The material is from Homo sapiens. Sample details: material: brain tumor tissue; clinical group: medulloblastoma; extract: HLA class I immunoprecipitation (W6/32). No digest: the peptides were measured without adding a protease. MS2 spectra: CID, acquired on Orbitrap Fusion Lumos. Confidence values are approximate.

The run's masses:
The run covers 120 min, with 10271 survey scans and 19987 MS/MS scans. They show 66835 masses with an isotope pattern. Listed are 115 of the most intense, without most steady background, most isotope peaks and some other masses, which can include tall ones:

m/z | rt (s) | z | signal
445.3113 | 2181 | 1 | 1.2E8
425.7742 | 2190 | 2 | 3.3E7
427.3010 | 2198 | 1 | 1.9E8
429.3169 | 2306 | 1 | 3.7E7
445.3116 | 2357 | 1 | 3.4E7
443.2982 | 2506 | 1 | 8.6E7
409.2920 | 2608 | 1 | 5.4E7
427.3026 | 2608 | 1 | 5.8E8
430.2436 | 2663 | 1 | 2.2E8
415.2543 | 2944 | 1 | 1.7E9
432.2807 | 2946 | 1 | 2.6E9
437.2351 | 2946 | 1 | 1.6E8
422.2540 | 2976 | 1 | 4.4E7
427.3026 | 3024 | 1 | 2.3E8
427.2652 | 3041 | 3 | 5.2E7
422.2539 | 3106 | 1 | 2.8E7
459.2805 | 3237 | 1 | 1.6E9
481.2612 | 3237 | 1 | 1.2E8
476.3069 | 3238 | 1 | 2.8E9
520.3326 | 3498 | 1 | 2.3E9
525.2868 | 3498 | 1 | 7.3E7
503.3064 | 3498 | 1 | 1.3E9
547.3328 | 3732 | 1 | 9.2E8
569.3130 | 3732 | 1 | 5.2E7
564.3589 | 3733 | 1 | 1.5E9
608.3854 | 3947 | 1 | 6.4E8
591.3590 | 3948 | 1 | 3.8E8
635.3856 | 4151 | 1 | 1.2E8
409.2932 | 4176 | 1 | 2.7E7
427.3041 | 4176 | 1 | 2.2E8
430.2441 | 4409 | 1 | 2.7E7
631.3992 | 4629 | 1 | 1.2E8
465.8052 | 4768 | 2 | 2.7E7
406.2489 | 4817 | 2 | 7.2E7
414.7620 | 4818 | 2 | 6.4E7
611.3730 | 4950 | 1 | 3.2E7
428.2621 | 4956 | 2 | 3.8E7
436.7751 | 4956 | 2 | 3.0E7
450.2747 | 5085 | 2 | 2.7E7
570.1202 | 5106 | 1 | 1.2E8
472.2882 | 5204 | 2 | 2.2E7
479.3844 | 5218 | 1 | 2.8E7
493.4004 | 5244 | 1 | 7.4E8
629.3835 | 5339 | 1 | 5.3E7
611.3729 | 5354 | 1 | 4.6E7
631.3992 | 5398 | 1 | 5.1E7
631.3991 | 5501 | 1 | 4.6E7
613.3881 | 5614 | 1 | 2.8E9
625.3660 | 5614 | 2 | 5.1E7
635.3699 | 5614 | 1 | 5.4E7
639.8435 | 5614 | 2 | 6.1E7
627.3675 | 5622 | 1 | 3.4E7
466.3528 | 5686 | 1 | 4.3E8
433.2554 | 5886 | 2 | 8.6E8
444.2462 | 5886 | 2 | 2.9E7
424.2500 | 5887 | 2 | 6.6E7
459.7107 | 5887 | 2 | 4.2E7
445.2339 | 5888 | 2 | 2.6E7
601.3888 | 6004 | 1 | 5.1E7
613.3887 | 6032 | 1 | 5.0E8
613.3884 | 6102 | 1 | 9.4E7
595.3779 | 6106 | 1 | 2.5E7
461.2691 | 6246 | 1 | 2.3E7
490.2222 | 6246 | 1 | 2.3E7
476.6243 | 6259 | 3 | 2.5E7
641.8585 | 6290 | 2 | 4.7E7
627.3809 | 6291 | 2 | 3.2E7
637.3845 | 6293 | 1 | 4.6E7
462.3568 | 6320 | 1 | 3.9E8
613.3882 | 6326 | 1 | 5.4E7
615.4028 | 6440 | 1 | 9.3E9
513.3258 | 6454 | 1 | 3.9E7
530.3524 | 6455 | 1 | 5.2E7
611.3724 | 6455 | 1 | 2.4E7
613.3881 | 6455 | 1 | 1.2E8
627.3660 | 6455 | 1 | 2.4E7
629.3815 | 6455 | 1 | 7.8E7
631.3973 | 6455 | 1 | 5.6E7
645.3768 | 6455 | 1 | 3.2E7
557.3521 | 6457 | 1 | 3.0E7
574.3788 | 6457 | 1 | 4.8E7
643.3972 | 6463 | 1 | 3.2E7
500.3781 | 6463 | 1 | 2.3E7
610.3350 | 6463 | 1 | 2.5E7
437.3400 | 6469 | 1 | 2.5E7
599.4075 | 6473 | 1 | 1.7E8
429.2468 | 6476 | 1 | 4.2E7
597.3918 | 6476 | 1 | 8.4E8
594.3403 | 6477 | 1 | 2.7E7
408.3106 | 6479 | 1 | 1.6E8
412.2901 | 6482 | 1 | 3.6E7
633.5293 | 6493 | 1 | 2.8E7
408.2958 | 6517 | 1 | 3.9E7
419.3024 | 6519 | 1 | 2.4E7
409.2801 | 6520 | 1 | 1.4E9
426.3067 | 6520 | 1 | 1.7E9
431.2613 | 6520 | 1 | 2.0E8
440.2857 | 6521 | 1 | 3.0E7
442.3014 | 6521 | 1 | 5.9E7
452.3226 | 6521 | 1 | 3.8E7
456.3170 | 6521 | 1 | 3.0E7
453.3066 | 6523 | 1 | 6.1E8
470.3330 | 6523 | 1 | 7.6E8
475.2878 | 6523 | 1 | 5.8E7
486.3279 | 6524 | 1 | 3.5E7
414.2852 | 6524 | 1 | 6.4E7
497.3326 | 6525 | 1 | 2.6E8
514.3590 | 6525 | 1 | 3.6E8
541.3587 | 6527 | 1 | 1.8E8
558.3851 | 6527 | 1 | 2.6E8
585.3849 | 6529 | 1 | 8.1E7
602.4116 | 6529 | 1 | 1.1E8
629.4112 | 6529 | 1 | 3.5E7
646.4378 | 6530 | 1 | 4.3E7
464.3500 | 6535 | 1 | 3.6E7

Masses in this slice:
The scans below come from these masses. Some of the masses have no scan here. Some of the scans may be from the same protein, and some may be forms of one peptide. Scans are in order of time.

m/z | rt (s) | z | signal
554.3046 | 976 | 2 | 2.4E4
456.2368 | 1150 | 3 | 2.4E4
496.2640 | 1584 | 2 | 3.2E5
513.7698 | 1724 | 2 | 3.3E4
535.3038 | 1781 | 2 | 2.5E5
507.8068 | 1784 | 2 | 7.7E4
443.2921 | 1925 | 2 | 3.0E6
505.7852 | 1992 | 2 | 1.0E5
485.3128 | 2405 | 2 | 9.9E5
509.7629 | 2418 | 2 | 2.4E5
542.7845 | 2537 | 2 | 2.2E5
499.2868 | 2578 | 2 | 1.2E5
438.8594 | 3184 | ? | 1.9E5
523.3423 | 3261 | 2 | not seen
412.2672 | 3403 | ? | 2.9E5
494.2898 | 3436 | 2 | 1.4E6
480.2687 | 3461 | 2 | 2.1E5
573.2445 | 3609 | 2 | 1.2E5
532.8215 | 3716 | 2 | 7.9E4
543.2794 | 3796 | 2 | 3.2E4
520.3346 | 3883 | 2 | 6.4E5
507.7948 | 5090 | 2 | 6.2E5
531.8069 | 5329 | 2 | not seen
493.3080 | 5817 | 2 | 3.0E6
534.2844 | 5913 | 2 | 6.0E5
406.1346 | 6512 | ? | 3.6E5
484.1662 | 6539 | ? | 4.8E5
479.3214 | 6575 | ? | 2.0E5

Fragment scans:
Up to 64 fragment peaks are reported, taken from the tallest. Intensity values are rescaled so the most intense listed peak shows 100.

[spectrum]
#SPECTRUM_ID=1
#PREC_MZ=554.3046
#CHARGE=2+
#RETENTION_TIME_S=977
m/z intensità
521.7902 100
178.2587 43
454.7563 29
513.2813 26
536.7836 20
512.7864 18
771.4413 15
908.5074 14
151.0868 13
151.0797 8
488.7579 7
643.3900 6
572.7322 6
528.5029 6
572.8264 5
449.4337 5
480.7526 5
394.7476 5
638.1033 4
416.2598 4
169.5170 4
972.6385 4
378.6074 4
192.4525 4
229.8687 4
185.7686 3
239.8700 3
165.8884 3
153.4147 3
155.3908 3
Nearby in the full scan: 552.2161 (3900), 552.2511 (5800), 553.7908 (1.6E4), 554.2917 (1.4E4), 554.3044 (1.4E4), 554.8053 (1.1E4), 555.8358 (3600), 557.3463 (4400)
Matches:
1. AQHQQVRQI [high, 99%]
Protein: Small ribosomal subunit protein eS1 (RPS3A, P61247)
Fragment ions:
y7(2+): 454.7563
y6: 771.4413
y7: 908.5074
b8(2+): 488.7579
y5: 643.3900
y3: 416.2598

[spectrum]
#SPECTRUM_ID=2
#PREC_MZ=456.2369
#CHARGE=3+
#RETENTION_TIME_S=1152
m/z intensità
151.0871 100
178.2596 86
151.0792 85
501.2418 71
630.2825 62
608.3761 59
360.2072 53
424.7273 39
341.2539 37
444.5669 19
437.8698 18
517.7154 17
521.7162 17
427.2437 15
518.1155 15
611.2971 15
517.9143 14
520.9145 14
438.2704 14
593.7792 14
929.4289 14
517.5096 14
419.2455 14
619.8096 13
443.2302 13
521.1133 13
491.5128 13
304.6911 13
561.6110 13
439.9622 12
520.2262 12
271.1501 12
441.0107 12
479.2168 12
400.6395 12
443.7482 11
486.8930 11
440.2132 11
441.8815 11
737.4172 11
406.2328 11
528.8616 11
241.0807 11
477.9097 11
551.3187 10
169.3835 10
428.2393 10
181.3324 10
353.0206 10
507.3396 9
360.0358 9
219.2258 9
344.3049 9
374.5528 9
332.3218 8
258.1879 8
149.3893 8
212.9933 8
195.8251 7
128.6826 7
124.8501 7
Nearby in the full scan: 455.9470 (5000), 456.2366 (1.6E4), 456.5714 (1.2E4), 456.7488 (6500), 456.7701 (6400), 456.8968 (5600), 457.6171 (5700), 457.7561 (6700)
Matches:
1. RNTEEEGLKYK [high, 99%]
Protein: Bcl-2-associated transcription factor 1 (BCLAF1, Q9NYF8)
Fragment ions:
b4: 501.2418
b5: 630.2825
y5: 608.3761
y6-H2O(2+): 360.2072
y7-H2O(2+): 424.7273
y3: 438.2704
b8: 929.4289
y5(2+): 304.6911
b2: 271.1501
y6: 737.4172

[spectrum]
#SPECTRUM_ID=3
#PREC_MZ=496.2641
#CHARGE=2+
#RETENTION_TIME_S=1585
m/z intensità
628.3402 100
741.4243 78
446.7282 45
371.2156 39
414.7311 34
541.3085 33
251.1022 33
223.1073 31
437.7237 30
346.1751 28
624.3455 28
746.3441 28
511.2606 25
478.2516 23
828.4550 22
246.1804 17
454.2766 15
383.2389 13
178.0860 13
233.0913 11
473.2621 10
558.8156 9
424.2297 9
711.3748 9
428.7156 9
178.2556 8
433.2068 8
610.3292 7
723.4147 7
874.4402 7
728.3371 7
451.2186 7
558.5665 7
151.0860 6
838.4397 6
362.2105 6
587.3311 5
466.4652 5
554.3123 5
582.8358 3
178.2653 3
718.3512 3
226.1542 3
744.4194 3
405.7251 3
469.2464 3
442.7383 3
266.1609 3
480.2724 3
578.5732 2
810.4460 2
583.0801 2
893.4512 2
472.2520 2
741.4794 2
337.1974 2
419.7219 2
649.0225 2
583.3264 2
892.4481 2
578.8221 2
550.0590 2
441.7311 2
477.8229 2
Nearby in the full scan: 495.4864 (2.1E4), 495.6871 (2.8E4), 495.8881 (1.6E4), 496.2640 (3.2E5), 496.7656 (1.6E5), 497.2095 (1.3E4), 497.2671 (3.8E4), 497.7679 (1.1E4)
Matches:
1. YSLSSAHKV [high, 99%]
Protein: Endothelial PAS domain-containing protein 1 (EPAS1, Q99814)
Fragment ions:
y6: 628.3402
y7: 741.4243
y7(2+): 371.2156
y8(2+): 414.7311
y5: 541.3085
b2: 251.1022
a2: 223.1073
b8(2+): 437.7237
b3-H2O: 346.1751
b7: 746.3441
y8: 828.4550
y2: 246.1804
y4: 454.2766
y3: 383.2389
b2-H2O: 233.0913
SAHK internal: 424.2297
b8-H2O(2+): 428.7156
b4-H2O: 433.2068
y6-H2O: 610.3292
y7-H2O: 723.4147
b8: 874.4402
b7-H2O: 728.3371
b4: 451.2186
y7-H2O(2+): 362.2105
a7: 718.3512
y8-H2O(2+): 405.7251
HK internal: 266.1609
y8-H2O: 810.4460
AHK internal: 337.1974

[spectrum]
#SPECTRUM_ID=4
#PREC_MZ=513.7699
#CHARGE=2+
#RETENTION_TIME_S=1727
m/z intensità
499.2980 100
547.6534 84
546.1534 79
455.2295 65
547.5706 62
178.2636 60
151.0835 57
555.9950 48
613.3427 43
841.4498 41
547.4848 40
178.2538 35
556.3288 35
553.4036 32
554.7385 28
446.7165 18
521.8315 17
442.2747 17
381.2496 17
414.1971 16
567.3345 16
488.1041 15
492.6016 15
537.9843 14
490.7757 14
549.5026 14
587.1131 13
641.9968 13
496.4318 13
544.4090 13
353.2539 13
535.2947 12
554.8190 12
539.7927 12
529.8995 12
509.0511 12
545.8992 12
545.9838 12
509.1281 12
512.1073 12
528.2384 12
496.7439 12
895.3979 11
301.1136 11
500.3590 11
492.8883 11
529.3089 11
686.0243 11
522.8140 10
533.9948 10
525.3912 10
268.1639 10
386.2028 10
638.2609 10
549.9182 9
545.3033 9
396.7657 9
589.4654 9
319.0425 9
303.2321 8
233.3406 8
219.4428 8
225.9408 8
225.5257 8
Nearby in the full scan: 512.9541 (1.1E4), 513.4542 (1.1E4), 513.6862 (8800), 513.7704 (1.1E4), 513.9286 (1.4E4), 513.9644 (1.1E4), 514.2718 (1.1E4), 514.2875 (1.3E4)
Matches:
1. GQDINPQRV [high, 99%]
Protein: Zinc finger FYVE domain-containing protein 26 (ZFYVE26, Q68DK2)
Fragment ions:
y4: 499.2980
b8(2+): 455.2295
y5: 613.3427
y7: 841.4498
b8-NH3(2+): 446.7165
b4: 414.1971
b5: 528.2384
b3: 301.1136
a4: 386.2028

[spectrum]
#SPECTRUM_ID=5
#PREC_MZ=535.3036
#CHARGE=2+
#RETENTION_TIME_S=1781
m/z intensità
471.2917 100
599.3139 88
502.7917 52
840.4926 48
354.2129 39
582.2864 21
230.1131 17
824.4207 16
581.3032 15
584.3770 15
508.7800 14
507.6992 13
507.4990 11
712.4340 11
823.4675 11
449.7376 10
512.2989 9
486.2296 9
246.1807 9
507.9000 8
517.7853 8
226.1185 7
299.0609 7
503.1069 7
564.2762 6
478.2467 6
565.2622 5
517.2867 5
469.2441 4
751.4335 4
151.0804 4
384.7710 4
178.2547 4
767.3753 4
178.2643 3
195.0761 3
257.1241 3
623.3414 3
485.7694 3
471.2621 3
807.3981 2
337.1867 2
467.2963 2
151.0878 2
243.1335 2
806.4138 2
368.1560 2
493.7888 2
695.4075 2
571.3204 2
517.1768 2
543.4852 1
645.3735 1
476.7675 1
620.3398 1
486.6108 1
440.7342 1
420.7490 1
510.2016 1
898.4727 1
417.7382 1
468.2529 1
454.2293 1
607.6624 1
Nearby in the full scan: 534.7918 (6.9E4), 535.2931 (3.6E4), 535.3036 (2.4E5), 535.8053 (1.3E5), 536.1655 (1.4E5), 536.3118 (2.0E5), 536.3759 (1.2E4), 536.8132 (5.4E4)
Matches:
1. TQQQLPQKV [high, 99%]
Protein: Splicing factor 3A subunit 1 (SF3A1, Q15459)
Fragment ions:
y4: 471.2917
b5: 599.3139
y7: 840.4926
PQK internal: 354.2129
b5-NH3: 582.2864
b2: 230.1131
b7: 824.4207
b5-H2O: 581.3032
y5: 584.3770
y6: 712.4340
y7-NH3: 823.4675
b4: 486.2296
y2: 246.1807
PQ internal: 226.1185
QQ internal: 257.1241
b7-NH3: 807.3981
LPQK internal: 467.2963
b7-H2O: 806.4138
y6-NH3: 695.4075
a5: 571.3204
b8(2+): 476.7675
y7(2+): 420.7490
b8-NH3(2+): 468.2529

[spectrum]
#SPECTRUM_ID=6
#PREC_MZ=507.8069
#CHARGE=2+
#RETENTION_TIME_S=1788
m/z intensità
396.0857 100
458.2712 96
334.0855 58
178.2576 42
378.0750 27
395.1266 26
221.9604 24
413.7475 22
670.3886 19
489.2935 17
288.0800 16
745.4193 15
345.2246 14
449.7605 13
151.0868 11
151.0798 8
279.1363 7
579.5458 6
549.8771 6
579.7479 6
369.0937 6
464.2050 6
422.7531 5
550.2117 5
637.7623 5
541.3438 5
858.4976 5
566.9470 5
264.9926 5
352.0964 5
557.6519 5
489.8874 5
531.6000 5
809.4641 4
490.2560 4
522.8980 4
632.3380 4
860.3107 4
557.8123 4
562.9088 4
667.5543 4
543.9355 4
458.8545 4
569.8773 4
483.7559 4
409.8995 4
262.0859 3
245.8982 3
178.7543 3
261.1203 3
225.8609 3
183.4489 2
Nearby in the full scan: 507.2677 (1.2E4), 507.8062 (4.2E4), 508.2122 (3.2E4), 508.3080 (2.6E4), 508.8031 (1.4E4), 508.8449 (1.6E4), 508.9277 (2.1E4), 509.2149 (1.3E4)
Matches:
1. RLLSAERAV [fairly high, 90%]
Protein: Plectin (PLEC, Q15149)
Fragment ions:
b7(2+): 413.7475
b6: 670.3886
y7: 745.4193
y3: 345.2246
b5: 541.3438
y8: 858.4976
b7-NH3: 809.4641
y6: 632.3380

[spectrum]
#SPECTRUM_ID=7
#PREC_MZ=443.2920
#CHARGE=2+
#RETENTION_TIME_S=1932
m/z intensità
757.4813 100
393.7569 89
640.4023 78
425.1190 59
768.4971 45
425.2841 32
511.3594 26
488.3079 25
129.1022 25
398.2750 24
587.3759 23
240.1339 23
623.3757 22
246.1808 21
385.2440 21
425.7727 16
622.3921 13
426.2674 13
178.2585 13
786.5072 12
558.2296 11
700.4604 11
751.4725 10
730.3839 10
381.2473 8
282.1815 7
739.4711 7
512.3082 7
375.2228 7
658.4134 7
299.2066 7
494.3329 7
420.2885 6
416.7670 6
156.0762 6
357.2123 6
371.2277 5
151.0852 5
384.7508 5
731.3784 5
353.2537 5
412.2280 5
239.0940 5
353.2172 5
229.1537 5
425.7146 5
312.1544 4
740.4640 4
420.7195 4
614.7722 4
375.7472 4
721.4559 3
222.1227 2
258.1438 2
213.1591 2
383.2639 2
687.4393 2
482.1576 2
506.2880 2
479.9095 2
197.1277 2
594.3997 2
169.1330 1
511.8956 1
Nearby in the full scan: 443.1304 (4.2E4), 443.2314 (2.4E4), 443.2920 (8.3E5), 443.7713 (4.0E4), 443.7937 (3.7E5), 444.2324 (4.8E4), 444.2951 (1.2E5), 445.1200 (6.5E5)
Matches:
1. KGIVLEKV [high, 99%]
Protein: Small ribosomal subunit protein uS12 (RPS23, P62266)
Fragment ions:
y7: 757.4813
b6: 640.4023
b7: 768.4971
b5: 511.3594
y4: 488.3079
b4: 398.2750
y5: 587.3759
EK-H2O internal: 240.1339
b6-NH3: 623.3757
y2: 246.1808
b6-H2O: 622.3921
y6: 700.4604
b7-NH3: 751.4725
b4-NH3: 381.2473
b3-NH3: 282.1815
y7-H2O: 739.4711
y3: 375.2228
b3: 299.2066
b5-NH3: 494.3329
y3-H2O: 357.2123
LEK internal: 371.2277
b7(2+): 384.7508
LEK-H2O internal: 353.2172
y2-NH3: 229.1537
b7-H2O(2+): 375.7472
EK internal: 258.1438
IV internal: 213.1591
GIVL internal: 383.2639

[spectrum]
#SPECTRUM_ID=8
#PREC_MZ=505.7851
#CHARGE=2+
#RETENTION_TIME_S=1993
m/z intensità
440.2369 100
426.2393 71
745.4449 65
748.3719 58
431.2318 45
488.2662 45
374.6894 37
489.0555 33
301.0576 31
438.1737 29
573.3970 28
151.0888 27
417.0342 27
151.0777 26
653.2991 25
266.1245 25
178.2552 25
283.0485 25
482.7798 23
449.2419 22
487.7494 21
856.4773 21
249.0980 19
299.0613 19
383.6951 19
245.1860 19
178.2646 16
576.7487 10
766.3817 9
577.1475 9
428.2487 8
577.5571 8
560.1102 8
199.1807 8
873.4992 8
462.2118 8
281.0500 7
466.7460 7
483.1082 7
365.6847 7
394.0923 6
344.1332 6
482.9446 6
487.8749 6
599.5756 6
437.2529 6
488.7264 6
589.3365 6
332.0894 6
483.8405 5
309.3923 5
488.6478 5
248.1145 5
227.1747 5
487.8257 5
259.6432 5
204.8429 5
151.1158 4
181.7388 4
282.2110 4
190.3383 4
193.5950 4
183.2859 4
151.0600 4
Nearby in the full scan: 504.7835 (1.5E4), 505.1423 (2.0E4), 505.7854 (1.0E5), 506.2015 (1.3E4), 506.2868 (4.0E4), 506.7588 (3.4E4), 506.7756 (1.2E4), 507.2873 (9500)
Matches:
1. HQGDSKLLI [high, 99%]
Protein: TBC1 domain family member 15 (TBC1D15, Q8TC07)
Fragment ions:
b8(2+): 440.2369
y7: 745.4449
b7-H2O: 748.3719
b8-H2O(2+): 431.2318
b7-H2O(2+): 374.6894
b4: 438.1737
y5: 573.3970
b6: 653.2991
b2: 266.1245
y8-NH3: 856.4773
b2-NH3: 249.0980
b7(2+): 383.6951
y2: 245.1860
b7: 766.3817
y8-H2O(2+): 428.2487
y8: 873.4992
y8(2+): 437.2529
b2-H2O: 248.1145
y2-H2O: 227.1747

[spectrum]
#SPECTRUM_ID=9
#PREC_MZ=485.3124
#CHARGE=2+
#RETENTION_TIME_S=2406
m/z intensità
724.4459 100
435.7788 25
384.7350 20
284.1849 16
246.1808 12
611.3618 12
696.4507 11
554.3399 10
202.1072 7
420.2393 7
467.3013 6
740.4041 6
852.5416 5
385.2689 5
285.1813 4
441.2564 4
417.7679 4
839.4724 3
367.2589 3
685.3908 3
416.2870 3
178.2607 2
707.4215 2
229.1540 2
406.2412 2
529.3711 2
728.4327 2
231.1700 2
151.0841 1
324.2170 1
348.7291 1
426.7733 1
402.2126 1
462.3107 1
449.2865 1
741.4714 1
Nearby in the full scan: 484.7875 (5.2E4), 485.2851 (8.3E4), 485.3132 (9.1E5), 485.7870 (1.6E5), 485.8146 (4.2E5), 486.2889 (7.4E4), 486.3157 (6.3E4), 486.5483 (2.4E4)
Matches:
1. RQGVLGIKV [high, 99%]
Protein: Small ribosomal subunit protein uS3 (RPS3, P23396)
Fragment ions:
b7: 724.4459
y2: 246.1808
b6: 611.3618
a7: 696.4507
b5: 554.3399
b8: 852.5416
b4: 441.2564
b8-H2O(2+): 417.7679
y4: 416.2870
b7-NH3: 707.4215
y2-NH3: 229.1540
y5: 529.3711
b8(2+): 426.7733

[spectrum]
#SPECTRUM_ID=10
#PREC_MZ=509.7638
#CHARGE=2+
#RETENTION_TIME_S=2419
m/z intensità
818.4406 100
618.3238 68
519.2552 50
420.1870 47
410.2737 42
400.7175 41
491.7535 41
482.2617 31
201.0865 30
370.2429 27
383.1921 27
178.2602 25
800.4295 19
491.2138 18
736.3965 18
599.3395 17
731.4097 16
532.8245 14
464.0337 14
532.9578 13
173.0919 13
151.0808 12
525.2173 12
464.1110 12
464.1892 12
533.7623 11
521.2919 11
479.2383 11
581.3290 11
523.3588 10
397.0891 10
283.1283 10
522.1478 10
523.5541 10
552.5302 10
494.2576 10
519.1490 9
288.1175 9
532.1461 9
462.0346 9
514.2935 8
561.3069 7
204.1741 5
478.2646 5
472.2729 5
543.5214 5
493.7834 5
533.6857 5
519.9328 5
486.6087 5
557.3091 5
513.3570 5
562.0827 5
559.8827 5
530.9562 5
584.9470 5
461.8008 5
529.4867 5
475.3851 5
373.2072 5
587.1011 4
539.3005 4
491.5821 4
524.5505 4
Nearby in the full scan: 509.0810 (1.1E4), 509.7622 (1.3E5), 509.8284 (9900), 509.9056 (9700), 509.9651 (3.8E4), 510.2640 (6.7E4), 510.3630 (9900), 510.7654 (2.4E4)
Matches:
1. AESIVVHTY [high, 99%]
Protein: Exportin-2 (CSE1L, P55060)
Fragment ions:
y7: 818.4406
y5: 618.3238
y4: 519.2552
y3: 420.1870
y7-H2O(2+): 400.7175
b5-H2O: 482.2617
b2: 201.0865
b4-H2O: 383.1921
y7-H2O: 800.4295
b7: 736.3965
b6: 599.3395
y6: 731.4097
a2: 173.0919
b6-H2O: 581.3290
y2: 283.1283
b3: 288.1175

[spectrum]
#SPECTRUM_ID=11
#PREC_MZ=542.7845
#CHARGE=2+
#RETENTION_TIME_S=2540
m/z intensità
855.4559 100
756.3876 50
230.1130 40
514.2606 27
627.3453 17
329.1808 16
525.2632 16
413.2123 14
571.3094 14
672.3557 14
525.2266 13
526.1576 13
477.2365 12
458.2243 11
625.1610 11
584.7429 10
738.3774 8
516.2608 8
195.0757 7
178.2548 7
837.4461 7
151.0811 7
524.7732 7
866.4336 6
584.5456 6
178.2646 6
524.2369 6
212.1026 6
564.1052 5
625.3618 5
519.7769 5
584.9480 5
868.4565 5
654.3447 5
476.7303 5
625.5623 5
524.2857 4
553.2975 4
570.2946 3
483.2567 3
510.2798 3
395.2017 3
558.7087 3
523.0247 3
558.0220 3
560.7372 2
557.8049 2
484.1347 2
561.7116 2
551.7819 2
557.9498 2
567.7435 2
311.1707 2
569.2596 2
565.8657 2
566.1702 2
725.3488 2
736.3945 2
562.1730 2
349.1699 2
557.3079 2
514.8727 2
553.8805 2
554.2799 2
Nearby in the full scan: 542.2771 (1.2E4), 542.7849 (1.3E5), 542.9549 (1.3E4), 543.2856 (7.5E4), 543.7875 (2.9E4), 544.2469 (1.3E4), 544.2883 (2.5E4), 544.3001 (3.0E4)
Matches:
1. TQVELTGHSI [high, 99%]
Protein: Endothelial PAS domain-containing protein 1 (EPAS1, Q99814)
Fragment ions:
y8: 855.4559
y7: 756.3876
b2: 230.1130
y5: 514.2606
y6: 627.3453
b3: 329.1808
y4: 413.2123
b5: 571.3094
b6: 672.3557
b9(2+): 477.2365
b4: 458.2243
y7-H2O: 738.3774
y8-H2O: 837.4461
b8: 866.4336
b2-H2O: 212.1026
b6-H2O: 654.3447
b5-H2O: 553.2975
y9-H2O(2+): 483.2567
y4-H2O: 395.2017
b3-H2O: 311.1707
b5-NH3: 554.2799

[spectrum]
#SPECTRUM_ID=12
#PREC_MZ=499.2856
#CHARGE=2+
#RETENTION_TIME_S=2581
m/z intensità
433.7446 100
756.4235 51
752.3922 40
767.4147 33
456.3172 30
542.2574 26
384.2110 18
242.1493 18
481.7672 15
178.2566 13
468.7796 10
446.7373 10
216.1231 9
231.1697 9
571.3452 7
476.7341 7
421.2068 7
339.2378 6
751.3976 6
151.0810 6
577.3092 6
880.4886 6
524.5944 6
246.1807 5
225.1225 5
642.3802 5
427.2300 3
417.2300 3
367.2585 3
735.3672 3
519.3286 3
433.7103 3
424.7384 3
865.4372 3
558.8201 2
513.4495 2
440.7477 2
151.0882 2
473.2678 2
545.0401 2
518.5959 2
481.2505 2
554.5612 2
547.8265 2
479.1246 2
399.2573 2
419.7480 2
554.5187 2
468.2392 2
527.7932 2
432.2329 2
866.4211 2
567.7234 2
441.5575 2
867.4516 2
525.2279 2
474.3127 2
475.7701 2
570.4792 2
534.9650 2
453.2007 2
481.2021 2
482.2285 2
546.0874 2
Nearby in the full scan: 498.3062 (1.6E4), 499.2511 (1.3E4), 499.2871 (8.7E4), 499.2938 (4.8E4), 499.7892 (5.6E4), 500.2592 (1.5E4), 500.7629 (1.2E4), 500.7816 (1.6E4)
Matches:
1. LQNADPLKV [high, 99%]
Protein: HLA class II histocompatibility antigen gamma chain (CD74, P04233)
Fragment ions:
y7: 756.4235
b7: 752.3922
y4: 456.3172
b5: 542.2574
b2: 242.1493
y5: 571.3452
PLK internal: 339.2378
b8: 880.4886
y2: 246.1807
b2-NH3: 225.1225
y6: 642.3802
b4: 427.2300
b7-NH3: 735.3672
b8(2+): 440.7477
b8-NH3(2+): 432.2329
y8-NH3: 867.4516
b5-NH3: 525.2279

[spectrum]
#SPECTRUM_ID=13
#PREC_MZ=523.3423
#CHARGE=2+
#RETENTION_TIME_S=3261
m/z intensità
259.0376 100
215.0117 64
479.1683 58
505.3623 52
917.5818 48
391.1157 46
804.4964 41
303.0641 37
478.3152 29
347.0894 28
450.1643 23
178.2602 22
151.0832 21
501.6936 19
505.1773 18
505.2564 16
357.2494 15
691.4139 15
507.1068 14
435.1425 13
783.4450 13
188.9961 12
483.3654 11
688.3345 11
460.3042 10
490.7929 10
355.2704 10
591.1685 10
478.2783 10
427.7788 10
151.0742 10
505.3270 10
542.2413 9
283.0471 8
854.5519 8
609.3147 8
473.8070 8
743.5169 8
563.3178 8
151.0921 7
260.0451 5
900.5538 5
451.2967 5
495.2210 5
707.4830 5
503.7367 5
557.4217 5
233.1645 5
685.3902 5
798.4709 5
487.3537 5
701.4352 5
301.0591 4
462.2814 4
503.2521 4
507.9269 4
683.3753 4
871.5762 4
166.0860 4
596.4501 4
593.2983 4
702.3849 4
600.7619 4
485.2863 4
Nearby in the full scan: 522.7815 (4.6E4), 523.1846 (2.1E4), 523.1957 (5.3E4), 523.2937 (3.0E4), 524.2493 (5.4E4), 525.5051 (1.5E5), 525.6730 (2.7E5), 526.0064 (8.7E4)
Matches:
1. KLLKLFQGV [high, 99%]
Protein: GRB10-interacting GYF protein 2 (GIGYF2, Q6Y7W6)
Fragment ions:
y8: 917.5818
y7: 804.4964
y6: 691.4139
b4: 483.3654
b3: 355.2704
b7-NH3(2+): 427.7788
b7-NH3: 854.5519
b6: 743.5169
y5: 563.3178
y8-NH3: 900.5538
b7: 871.5762
b5: 596.4501

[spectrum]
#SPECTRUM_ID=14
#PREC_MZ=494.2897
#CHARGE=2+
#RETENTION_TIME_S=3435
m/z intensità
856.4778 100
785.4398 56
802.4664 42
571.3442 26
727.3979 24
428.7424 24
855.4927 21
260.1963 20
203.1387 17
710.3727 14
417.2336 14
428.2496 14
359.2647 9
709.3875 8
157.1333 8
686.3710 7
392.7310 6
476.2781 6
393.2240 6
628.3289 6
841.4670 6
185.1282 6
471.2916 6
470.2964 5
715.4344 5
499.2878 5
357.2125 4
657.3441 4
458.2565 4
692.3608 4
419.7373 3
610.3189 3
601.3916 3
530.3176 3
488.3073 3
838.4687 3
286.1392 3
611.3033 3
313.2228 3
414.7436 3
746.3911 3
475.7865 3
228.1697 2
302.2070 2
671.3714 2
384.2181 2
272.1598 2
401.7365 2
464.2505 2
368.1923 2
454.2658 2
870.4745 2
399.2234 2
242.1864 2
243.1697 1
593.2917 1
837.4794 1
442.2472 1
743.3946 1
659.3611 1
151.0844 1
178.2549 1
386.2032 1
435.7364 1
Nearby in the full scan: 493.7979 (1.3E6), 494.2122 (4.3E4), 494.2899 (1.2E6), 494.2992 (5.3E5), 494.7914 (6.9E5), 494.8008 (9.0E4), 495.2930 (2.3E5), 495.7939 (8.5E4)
Matches:
1. KLSEIDVAL [high, 99%]
Protein: EF-hand domain-containing protein D1 (EFHD1, Q9BUP0)
Fragment ions:
b8: 856.4778
b7: 785.4398
b5: 571.3442
b8(2+): 428.7424
y2: 203.1387
y4: 417.2336
b6: 686.3710
b7(2+): 393.2240
y8-H2O: 841.4670
b4: 458.2565
b8-H2O(2+): 419.7373
y5: 530.3176
b8-H2O: 838.4687
DVA internal: 286.1392
y7: 746.3911
y3: 302.2070
b7-H2O(2+): 384.2181
y4-H2O: 399.2234
b2: 242.1864
y6: 659.3611
Looks chimeric with: ALSNLEVKL, charge 2, m/z 493.80; its peaks: b2 185.1282, y2 260.1963, b3 272.1598, y3 359.2647, b4 386.2032, y4 488.3073, b5 499.2878, y5 601.3916, b6 628.3289, y6 715.4344, b7 727.3979, y7 802.4664, b8 855.4927

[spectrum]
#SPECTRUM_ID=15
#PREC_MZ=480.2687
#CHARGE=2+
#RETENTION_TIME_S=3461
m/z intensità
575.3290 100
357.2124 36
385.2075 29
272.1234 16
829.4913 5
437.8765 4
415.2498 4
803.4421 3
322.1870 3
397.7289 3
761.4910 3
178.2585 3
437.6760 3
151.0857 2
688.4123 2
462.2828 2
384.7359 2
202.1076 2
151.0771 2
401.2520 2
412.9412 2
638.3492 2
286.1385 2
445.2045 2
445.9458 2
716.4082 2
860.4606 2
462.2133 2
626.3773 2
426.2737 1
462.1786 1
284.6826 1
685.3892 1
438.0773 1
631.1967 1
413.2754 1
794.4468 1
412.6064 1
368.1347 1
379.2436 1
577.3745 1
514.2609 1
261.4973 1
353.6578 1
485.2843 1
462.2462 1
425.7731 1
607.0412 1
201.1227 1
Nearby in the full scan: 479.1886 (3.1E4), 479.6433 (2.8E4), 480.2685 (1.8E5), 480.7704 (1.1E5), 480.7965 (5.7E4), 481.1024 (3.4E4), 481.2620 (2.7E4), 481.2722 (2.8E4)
Matches:
1. VGDIPGVRF [high, 99%]
Protein: Small ribosomal subunit protein uS12 (RPS23, P62266)
Fragment ions:
y5: 575.3290
a4: 357.2124
b4: 385.2075
b3: 272.1234
y7: 803.4421
y2: 322.1870
b8(2+): 397.7289
y6: 688.4123
b7: 638.3492
GDI internal: 286.1385
y8: 860.4606
b8: 794.4468

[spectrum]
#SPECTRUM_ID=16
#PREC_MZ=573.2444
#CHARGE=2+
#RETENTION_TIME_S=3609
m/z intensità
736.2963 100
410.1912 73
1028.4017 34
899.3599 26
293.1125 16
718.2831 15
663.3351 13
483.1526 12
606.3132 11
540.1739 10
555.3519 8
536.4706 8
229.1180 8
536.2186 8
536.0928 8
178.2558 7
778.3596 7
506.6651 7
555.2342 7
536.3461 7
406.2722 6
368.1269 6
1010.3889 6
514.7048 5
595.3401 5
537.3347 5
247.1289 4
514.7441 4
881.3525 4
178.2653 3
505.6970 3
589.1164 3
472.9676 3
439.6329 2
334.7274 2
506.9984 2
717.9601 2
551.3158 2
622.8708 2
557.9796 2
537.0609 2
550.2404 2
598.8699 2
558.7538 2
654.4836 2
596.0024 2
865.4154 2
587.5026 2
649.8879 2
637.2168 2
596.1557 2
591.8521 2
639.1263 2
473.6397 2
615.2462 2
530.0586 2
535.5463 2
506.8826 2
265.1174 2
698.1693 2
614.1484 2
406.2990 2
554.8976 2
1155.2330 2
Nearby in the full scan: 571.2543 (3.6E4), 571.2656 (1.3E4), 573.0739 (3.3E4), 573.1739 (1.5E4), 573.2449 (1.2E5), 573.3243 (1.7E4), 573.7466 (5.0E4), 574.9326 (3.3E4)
Matches:
1. GM(ox)YDGPVYEV [high, 99%]
Protein: Dihydropyrimidinase-related protein 1 (CRMP1, Q14194)
Fragment ions:
b7: 736.2963
y3: 410.1912
b9: 1028.4017
b8: 899.3599
YE internal: 293.1125
b7-H2O: 718.2831
y6: 663.3351
b4: 483.1526
y5: 606.3132
b5: 540.1739
y2-H2O: 229.1180
y7: 778.3596
b3: 368.1269
b9-H2O: 1010.3889
y2: 247.1289
b8-H2O: 881.3525
YE-CO internal: 265.1174

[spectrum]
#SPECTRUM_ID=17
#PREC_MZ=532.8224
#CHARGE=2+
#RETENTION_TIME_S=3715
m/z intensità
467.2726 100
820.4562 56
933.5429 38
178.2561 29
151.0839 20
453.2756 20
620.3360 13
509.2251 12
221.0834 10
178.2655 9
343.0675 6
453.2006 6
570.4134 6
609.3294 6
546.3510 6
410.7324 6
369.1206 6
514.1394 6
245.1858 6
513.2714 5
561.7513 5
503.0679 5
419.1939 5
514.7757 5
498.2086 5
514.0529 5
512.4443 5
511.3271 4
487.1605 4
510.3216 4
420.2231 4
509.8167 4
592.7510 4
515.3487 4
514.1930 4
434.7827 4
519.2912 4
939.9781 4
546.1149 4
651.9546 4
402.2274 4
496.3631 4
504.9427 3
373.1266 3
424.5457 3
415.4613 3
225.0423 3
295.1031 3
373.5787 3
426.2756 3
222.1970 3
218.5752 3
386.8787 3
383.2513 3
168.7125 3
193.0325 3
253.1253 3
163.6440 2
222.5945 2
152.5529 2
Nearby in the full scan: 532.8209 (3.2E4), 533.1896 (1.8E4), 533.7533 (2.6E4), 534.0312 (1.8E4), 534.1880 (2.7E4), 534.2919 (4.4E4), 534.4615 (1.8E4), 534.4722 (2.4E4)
Matches:
1. KQYVTSLLL [fairly high, 95%]
Protein: Signal transducer and activator of transcription 6 (STAT6, P42226)
Fragment ions:
b8(2+): 467.2726
b7: 820.4562
b8: 933.5429
b5: 620.3360
y5: 546.3510
b7(2+): 410.7324
y2: 245.1858
b3: 420.2231
b4: 519.2912

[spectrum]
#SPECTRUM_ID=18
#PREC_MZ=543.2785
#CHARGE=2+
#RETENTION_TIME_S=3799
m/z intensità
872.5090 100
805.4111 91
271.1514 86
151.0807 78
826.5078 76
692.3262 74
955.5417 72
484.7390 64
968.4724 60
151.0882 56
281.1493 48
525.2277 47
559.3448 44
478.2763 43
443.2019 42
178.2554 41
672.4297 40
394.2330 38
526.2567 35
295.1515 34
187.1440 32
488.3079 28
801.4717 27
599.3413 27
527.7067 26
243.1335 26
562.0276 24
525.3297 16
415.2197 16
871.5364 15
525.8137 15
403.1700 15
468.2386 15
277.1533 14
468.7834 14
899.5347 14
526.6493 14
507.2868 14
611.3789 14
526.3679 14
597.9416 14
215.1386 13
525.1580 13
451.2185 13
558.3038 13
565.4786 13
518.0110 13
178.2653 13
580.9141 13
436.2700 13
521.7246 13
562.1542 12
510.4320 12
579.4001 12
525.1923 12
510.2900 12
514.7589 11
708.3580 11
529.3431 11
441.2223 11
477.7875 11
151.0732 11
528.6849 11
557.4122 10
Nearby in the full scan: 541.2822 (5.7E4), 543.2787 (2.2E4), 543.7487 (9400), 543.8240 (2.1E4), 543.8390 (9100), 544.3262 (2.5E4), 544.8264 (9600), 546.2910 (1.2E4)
Matches:
1. YITEGQIYV [high, 99%]
Protein: V-type proton ATPase subunit B, brain isoform (ATP6V1B2, P21281)
Fragment ions:
b7: 805.4111
b6: 692.3262
b8: 968.4724
y2: 281.1493
y3: 394.2330
b2: 277.1533
y6: 708.3580
Looks chimeric with: TLAEIAKVEL, charge 2, m/z 543.82; its peaks: b2 215.1386, b4 415.2197, y4 488.3079, y5 559.3448, b6 599.3413, y6 672.4297, y7 801.4717, b8 826.5078, y8 872.5090, b9 955.5417

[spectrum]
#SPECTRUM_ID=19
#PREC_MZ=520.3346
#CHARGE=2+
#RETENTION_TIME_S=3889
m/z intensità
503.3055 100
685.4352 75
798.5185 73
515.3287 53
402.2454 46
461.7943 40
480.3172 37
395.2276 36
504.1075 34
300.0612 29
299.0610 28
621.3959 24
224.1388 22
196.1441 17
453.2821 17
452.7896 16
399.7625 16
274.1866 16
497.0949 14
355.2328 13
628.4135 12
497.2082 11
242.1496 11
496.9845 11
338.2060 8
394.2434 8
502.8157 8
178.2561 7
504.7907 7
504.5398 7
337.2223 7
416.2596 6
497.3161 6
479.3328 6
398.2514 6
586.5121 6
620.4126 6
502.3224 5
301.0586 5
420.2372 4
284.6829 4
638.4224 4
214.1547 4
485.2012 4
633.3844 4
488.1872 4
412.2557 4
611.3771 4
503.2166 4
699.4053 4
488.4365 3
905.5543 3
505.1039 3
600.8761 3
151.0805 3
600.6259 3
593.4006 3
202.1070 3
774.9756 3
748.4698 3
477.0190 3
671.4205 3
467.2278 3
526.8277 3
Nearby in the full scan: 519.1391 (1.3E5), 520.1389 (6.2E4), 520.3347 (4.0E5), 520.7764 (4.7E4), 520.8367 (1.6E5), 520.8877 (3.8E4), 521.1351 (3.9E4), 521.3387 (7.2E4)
Matches:
1. QLLGLIQRV [high, 99%]
Protein: GTPase IMAP family member 4 (GIMAP4, Q9NUV9)
Fragment ions:
y6: 685.4352
y7: 798.5185
y4: 515.3287
y3: 402.2454
b8(2+): 461.7943
b4-NH3: 395.2276
b6-NH3: 621.3959
b2-H2O: 224.1388
b8-NH3(2+): 453.2821
b8-H2O(2+): 452.7896
y7(2+): 399.7625
y2: 274.1866
b3: 355.2328
y5: 628.4135
b2: 242.1496
b3-NH3: 338.2060
b4-H2O: 394.2434
b3-H2O: 337.2223
y4-H2O: 497.3161
IQR internal: 398.2514
b6-H2O: 620.4126
b6: 638.4224
a2: 214.1547
b4: 412.2557
b8-NH3: 905.5543
b7-H2O: 748.4698

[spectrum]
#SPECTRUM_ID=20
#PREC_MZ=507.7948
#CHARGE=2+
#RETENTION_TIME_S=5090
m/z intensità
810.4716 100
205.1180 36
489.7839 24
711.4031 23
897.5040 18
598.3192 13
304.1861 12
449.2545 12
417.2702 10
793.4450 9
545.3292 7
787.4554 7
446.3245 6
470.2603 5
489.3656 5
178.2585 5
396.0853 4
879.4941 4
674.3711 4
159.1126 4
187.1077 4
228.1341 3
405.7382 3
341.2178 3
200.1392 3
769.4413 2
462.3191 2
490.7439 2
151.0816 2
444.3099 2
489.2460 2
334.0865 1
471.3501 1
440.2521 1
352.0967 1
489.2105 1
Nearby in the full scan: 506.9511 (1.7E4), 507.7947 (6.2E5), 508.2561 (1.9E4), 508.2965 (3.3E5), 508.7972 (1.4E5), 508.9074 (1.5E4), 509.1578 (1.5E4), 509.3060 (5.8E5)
Matches:
1. NILEQIVSV [high, 99%]
Protein: Glutamate receptor 4 (GRIA4, P48058)
Fragment ions:
b7: 810.4716
y2: 205.1180
b6: 711.4031
b8: 897.5040
b5: 598.3192
y3: 304.1861
y4: 417.2702
b7-NH3: 793.4450
y5: 545.3292
y7: 787.4554
b4: 470.2603
b8-H2O: 879.4941
y6: 674.3711
y2-H2O: 187.1077
b2: 228.1341
b3: 341.2178
a2: 200.1392
y7-H2O: 769.4413

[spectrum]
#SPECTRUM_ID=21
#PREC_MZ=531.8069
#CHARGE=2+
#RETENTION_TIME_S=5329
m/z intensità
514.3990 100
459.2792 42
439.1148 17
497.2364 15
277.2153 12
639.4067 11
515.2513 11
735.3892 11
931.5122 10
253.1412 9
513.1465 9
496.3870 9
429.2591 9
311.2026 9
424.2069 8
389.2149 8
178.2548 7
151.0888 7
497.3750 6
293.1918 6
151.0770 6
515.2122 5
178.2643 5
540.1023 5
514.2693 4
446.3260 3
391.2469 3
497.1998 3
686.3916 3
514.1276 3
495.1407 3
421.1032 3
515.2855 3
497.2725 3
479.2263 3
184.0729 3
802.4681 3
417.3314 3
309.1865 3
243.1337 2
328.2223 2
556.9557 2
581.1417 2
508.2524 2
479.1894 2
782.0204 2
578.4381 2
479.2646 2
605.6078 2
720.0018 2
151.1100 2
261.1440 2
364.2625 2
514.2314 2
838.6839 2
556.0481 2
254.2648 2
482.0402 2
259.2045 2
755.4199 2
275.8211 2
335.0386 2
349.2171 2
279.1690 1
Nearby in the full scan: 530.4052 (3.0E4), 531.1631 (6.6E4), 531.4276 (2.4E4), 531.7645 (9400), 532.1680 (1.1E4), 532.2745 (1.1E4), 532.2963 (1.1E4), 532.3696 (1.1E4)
Matches:
1. TLLPTLYEI [fairly high, 90%]
Protein: E3 ubiquitin-protein ligase RNF180 (RNF180, Q86T96)
Fragment ions:
b6: 639.4067
y6: 735.3892
b8: 931.5122
y3: 424.2069
b7: 802.4681
y2-H2O: 243.1337
b3: 328.2223
y2: 261.1440

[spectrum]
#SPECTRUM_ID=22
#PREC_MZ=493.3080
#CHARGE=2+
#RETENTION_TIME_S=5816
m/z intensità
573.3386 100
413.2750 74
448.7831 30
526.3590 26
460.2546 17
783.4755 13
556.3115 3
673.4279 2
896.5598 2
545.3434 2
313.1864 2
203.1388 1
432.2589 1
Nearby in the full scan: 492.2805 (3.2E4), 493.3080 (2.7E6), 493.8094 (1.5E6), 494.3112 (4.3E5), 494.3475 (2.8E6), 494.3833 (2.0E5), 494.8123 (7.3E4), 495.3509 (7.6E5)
Matches:
1. AQLFLPLLA [high, 99%]
Protein: Brevican core protein (BCAN, Q96GW7)
Fragment ions:
b5: 573.3386
y4: 413.2750
y5: 526.3590
b4: 460.2546
b7: 783.4755
b5-NH3: 556.3115
y6: 673.4279
b8: 896.5598
a5: 545.3434
b3: 313.1864
y2: 203.1388
a4: 432.2589

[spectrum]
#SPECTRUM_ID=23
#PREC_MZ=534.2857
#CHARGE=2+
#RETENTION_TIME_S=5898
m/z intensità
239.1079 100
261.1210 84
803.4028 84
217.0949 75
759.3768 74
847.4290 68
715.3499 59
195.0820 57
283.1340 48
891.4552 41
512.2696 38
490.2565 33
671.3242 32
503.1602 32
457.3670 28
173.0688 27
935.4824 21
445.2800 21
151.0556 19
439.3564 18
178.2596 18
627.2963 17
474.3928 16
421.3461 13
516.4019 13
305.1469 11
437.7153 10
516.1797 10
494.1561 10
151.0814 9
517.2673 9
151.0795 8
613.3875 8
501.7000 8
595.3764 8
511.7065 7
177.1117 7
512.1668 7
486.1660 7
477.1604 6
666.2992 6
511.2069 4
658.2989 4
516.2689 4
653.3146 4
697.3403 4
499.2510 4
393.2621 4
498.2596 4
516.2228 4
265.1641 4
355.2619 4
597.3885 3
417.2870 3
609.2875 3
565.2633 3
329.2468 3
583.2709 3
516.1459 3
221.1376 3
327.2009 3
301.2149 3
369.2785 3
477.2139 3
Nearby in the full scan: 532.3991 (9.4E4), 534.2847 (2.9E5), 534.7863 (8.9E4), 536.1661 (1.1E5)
Matches: no confident match

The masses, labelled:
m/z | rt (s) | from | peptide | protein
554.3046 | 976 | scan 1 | AQHQQVRQI | RPS3A
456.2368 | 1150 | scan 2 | RNTEEEGLKYK | BCLAF1
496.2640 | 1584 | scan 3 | YSLSSAHKV | EPAS1
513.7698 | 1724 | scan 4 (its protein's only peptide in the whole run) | GQDINPQRV | ZFYVE26 (rests on one peptide)
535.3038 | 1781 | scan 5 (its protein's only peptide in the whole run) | TQQQLPQKV | SF3A1 (rests on one peptide)
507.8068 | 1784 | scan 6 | RLLSAERAV | PLEC
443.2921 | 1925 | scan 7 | KGIVLEKV | RPS23
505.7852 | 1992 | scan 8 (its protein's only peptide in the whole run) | HQGDSKLLI | TBC1D15 (rests on one peptide)
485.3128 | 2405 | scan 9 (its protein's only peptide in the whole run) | RQGVLGIKV | RPS3 (rests on one peptide)
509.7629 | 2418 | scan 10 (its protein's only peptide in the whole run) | AESIVVHTY | CSE1L (rests on one peptide)
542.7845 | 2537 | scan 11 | TQVELTGHSI | EPAS1
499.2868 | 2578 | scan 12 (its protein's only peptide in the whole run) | LQNADPLKV | CD74 (rests on one peptide)
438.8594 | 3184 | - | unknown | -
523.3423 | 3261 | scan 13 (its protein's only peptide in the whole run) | KLLKLFQGV | GIGYF2 (rests on one peptide)
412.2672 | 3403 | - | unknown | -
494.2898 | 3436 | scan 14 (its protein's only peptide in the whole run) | KLSEIDVAL | EFHD1 (rests on one peptide)
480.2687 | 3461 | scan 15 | VGDIPGVRF | RPS23
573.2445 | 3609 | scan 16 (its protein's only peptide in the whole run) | GM(ox)YDGPVYEV | CRMP1 (rests on one peptide)
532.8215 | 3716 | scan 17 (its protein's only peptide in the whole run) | KQYVTSLLL | STAT6 (rests on one peptide)
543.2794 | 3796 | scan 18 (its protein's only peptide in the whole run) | YITEGQIYV | ATP6V1B2 (rests on one peptide)
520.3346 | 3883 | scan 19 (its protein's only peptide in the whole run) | QLLGLIQRV | GIMAP4 (rests on one peptide)
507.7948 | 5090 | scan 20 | NILEQIVSV | GRIA4
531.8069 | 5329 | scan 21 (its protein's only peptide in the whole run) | TLLPTLYEI | RNF180 (rests on one peptide)
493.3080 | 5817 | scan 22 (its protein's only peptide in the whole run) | AQLFLPLLA | BCAN (rests on one peptide)
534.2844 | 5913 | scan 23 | unknown | -
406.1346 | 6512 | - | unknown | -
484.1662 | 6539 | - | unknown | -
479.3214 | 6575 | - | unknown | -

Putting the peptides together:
- Scans 3 and 11: 2 peptides of Endothelial PAS domain-containing protein 1 (EPAS1, Q99814). These scans cover residues 122-131 and 811-819 of its 870 residues.
- Scans 7 and 15: 2 peptides of Small ribosomal subunit protein uS12 (RPS23, P62266). These scans cover residues 48-55 and 112-120 of its 143 residues.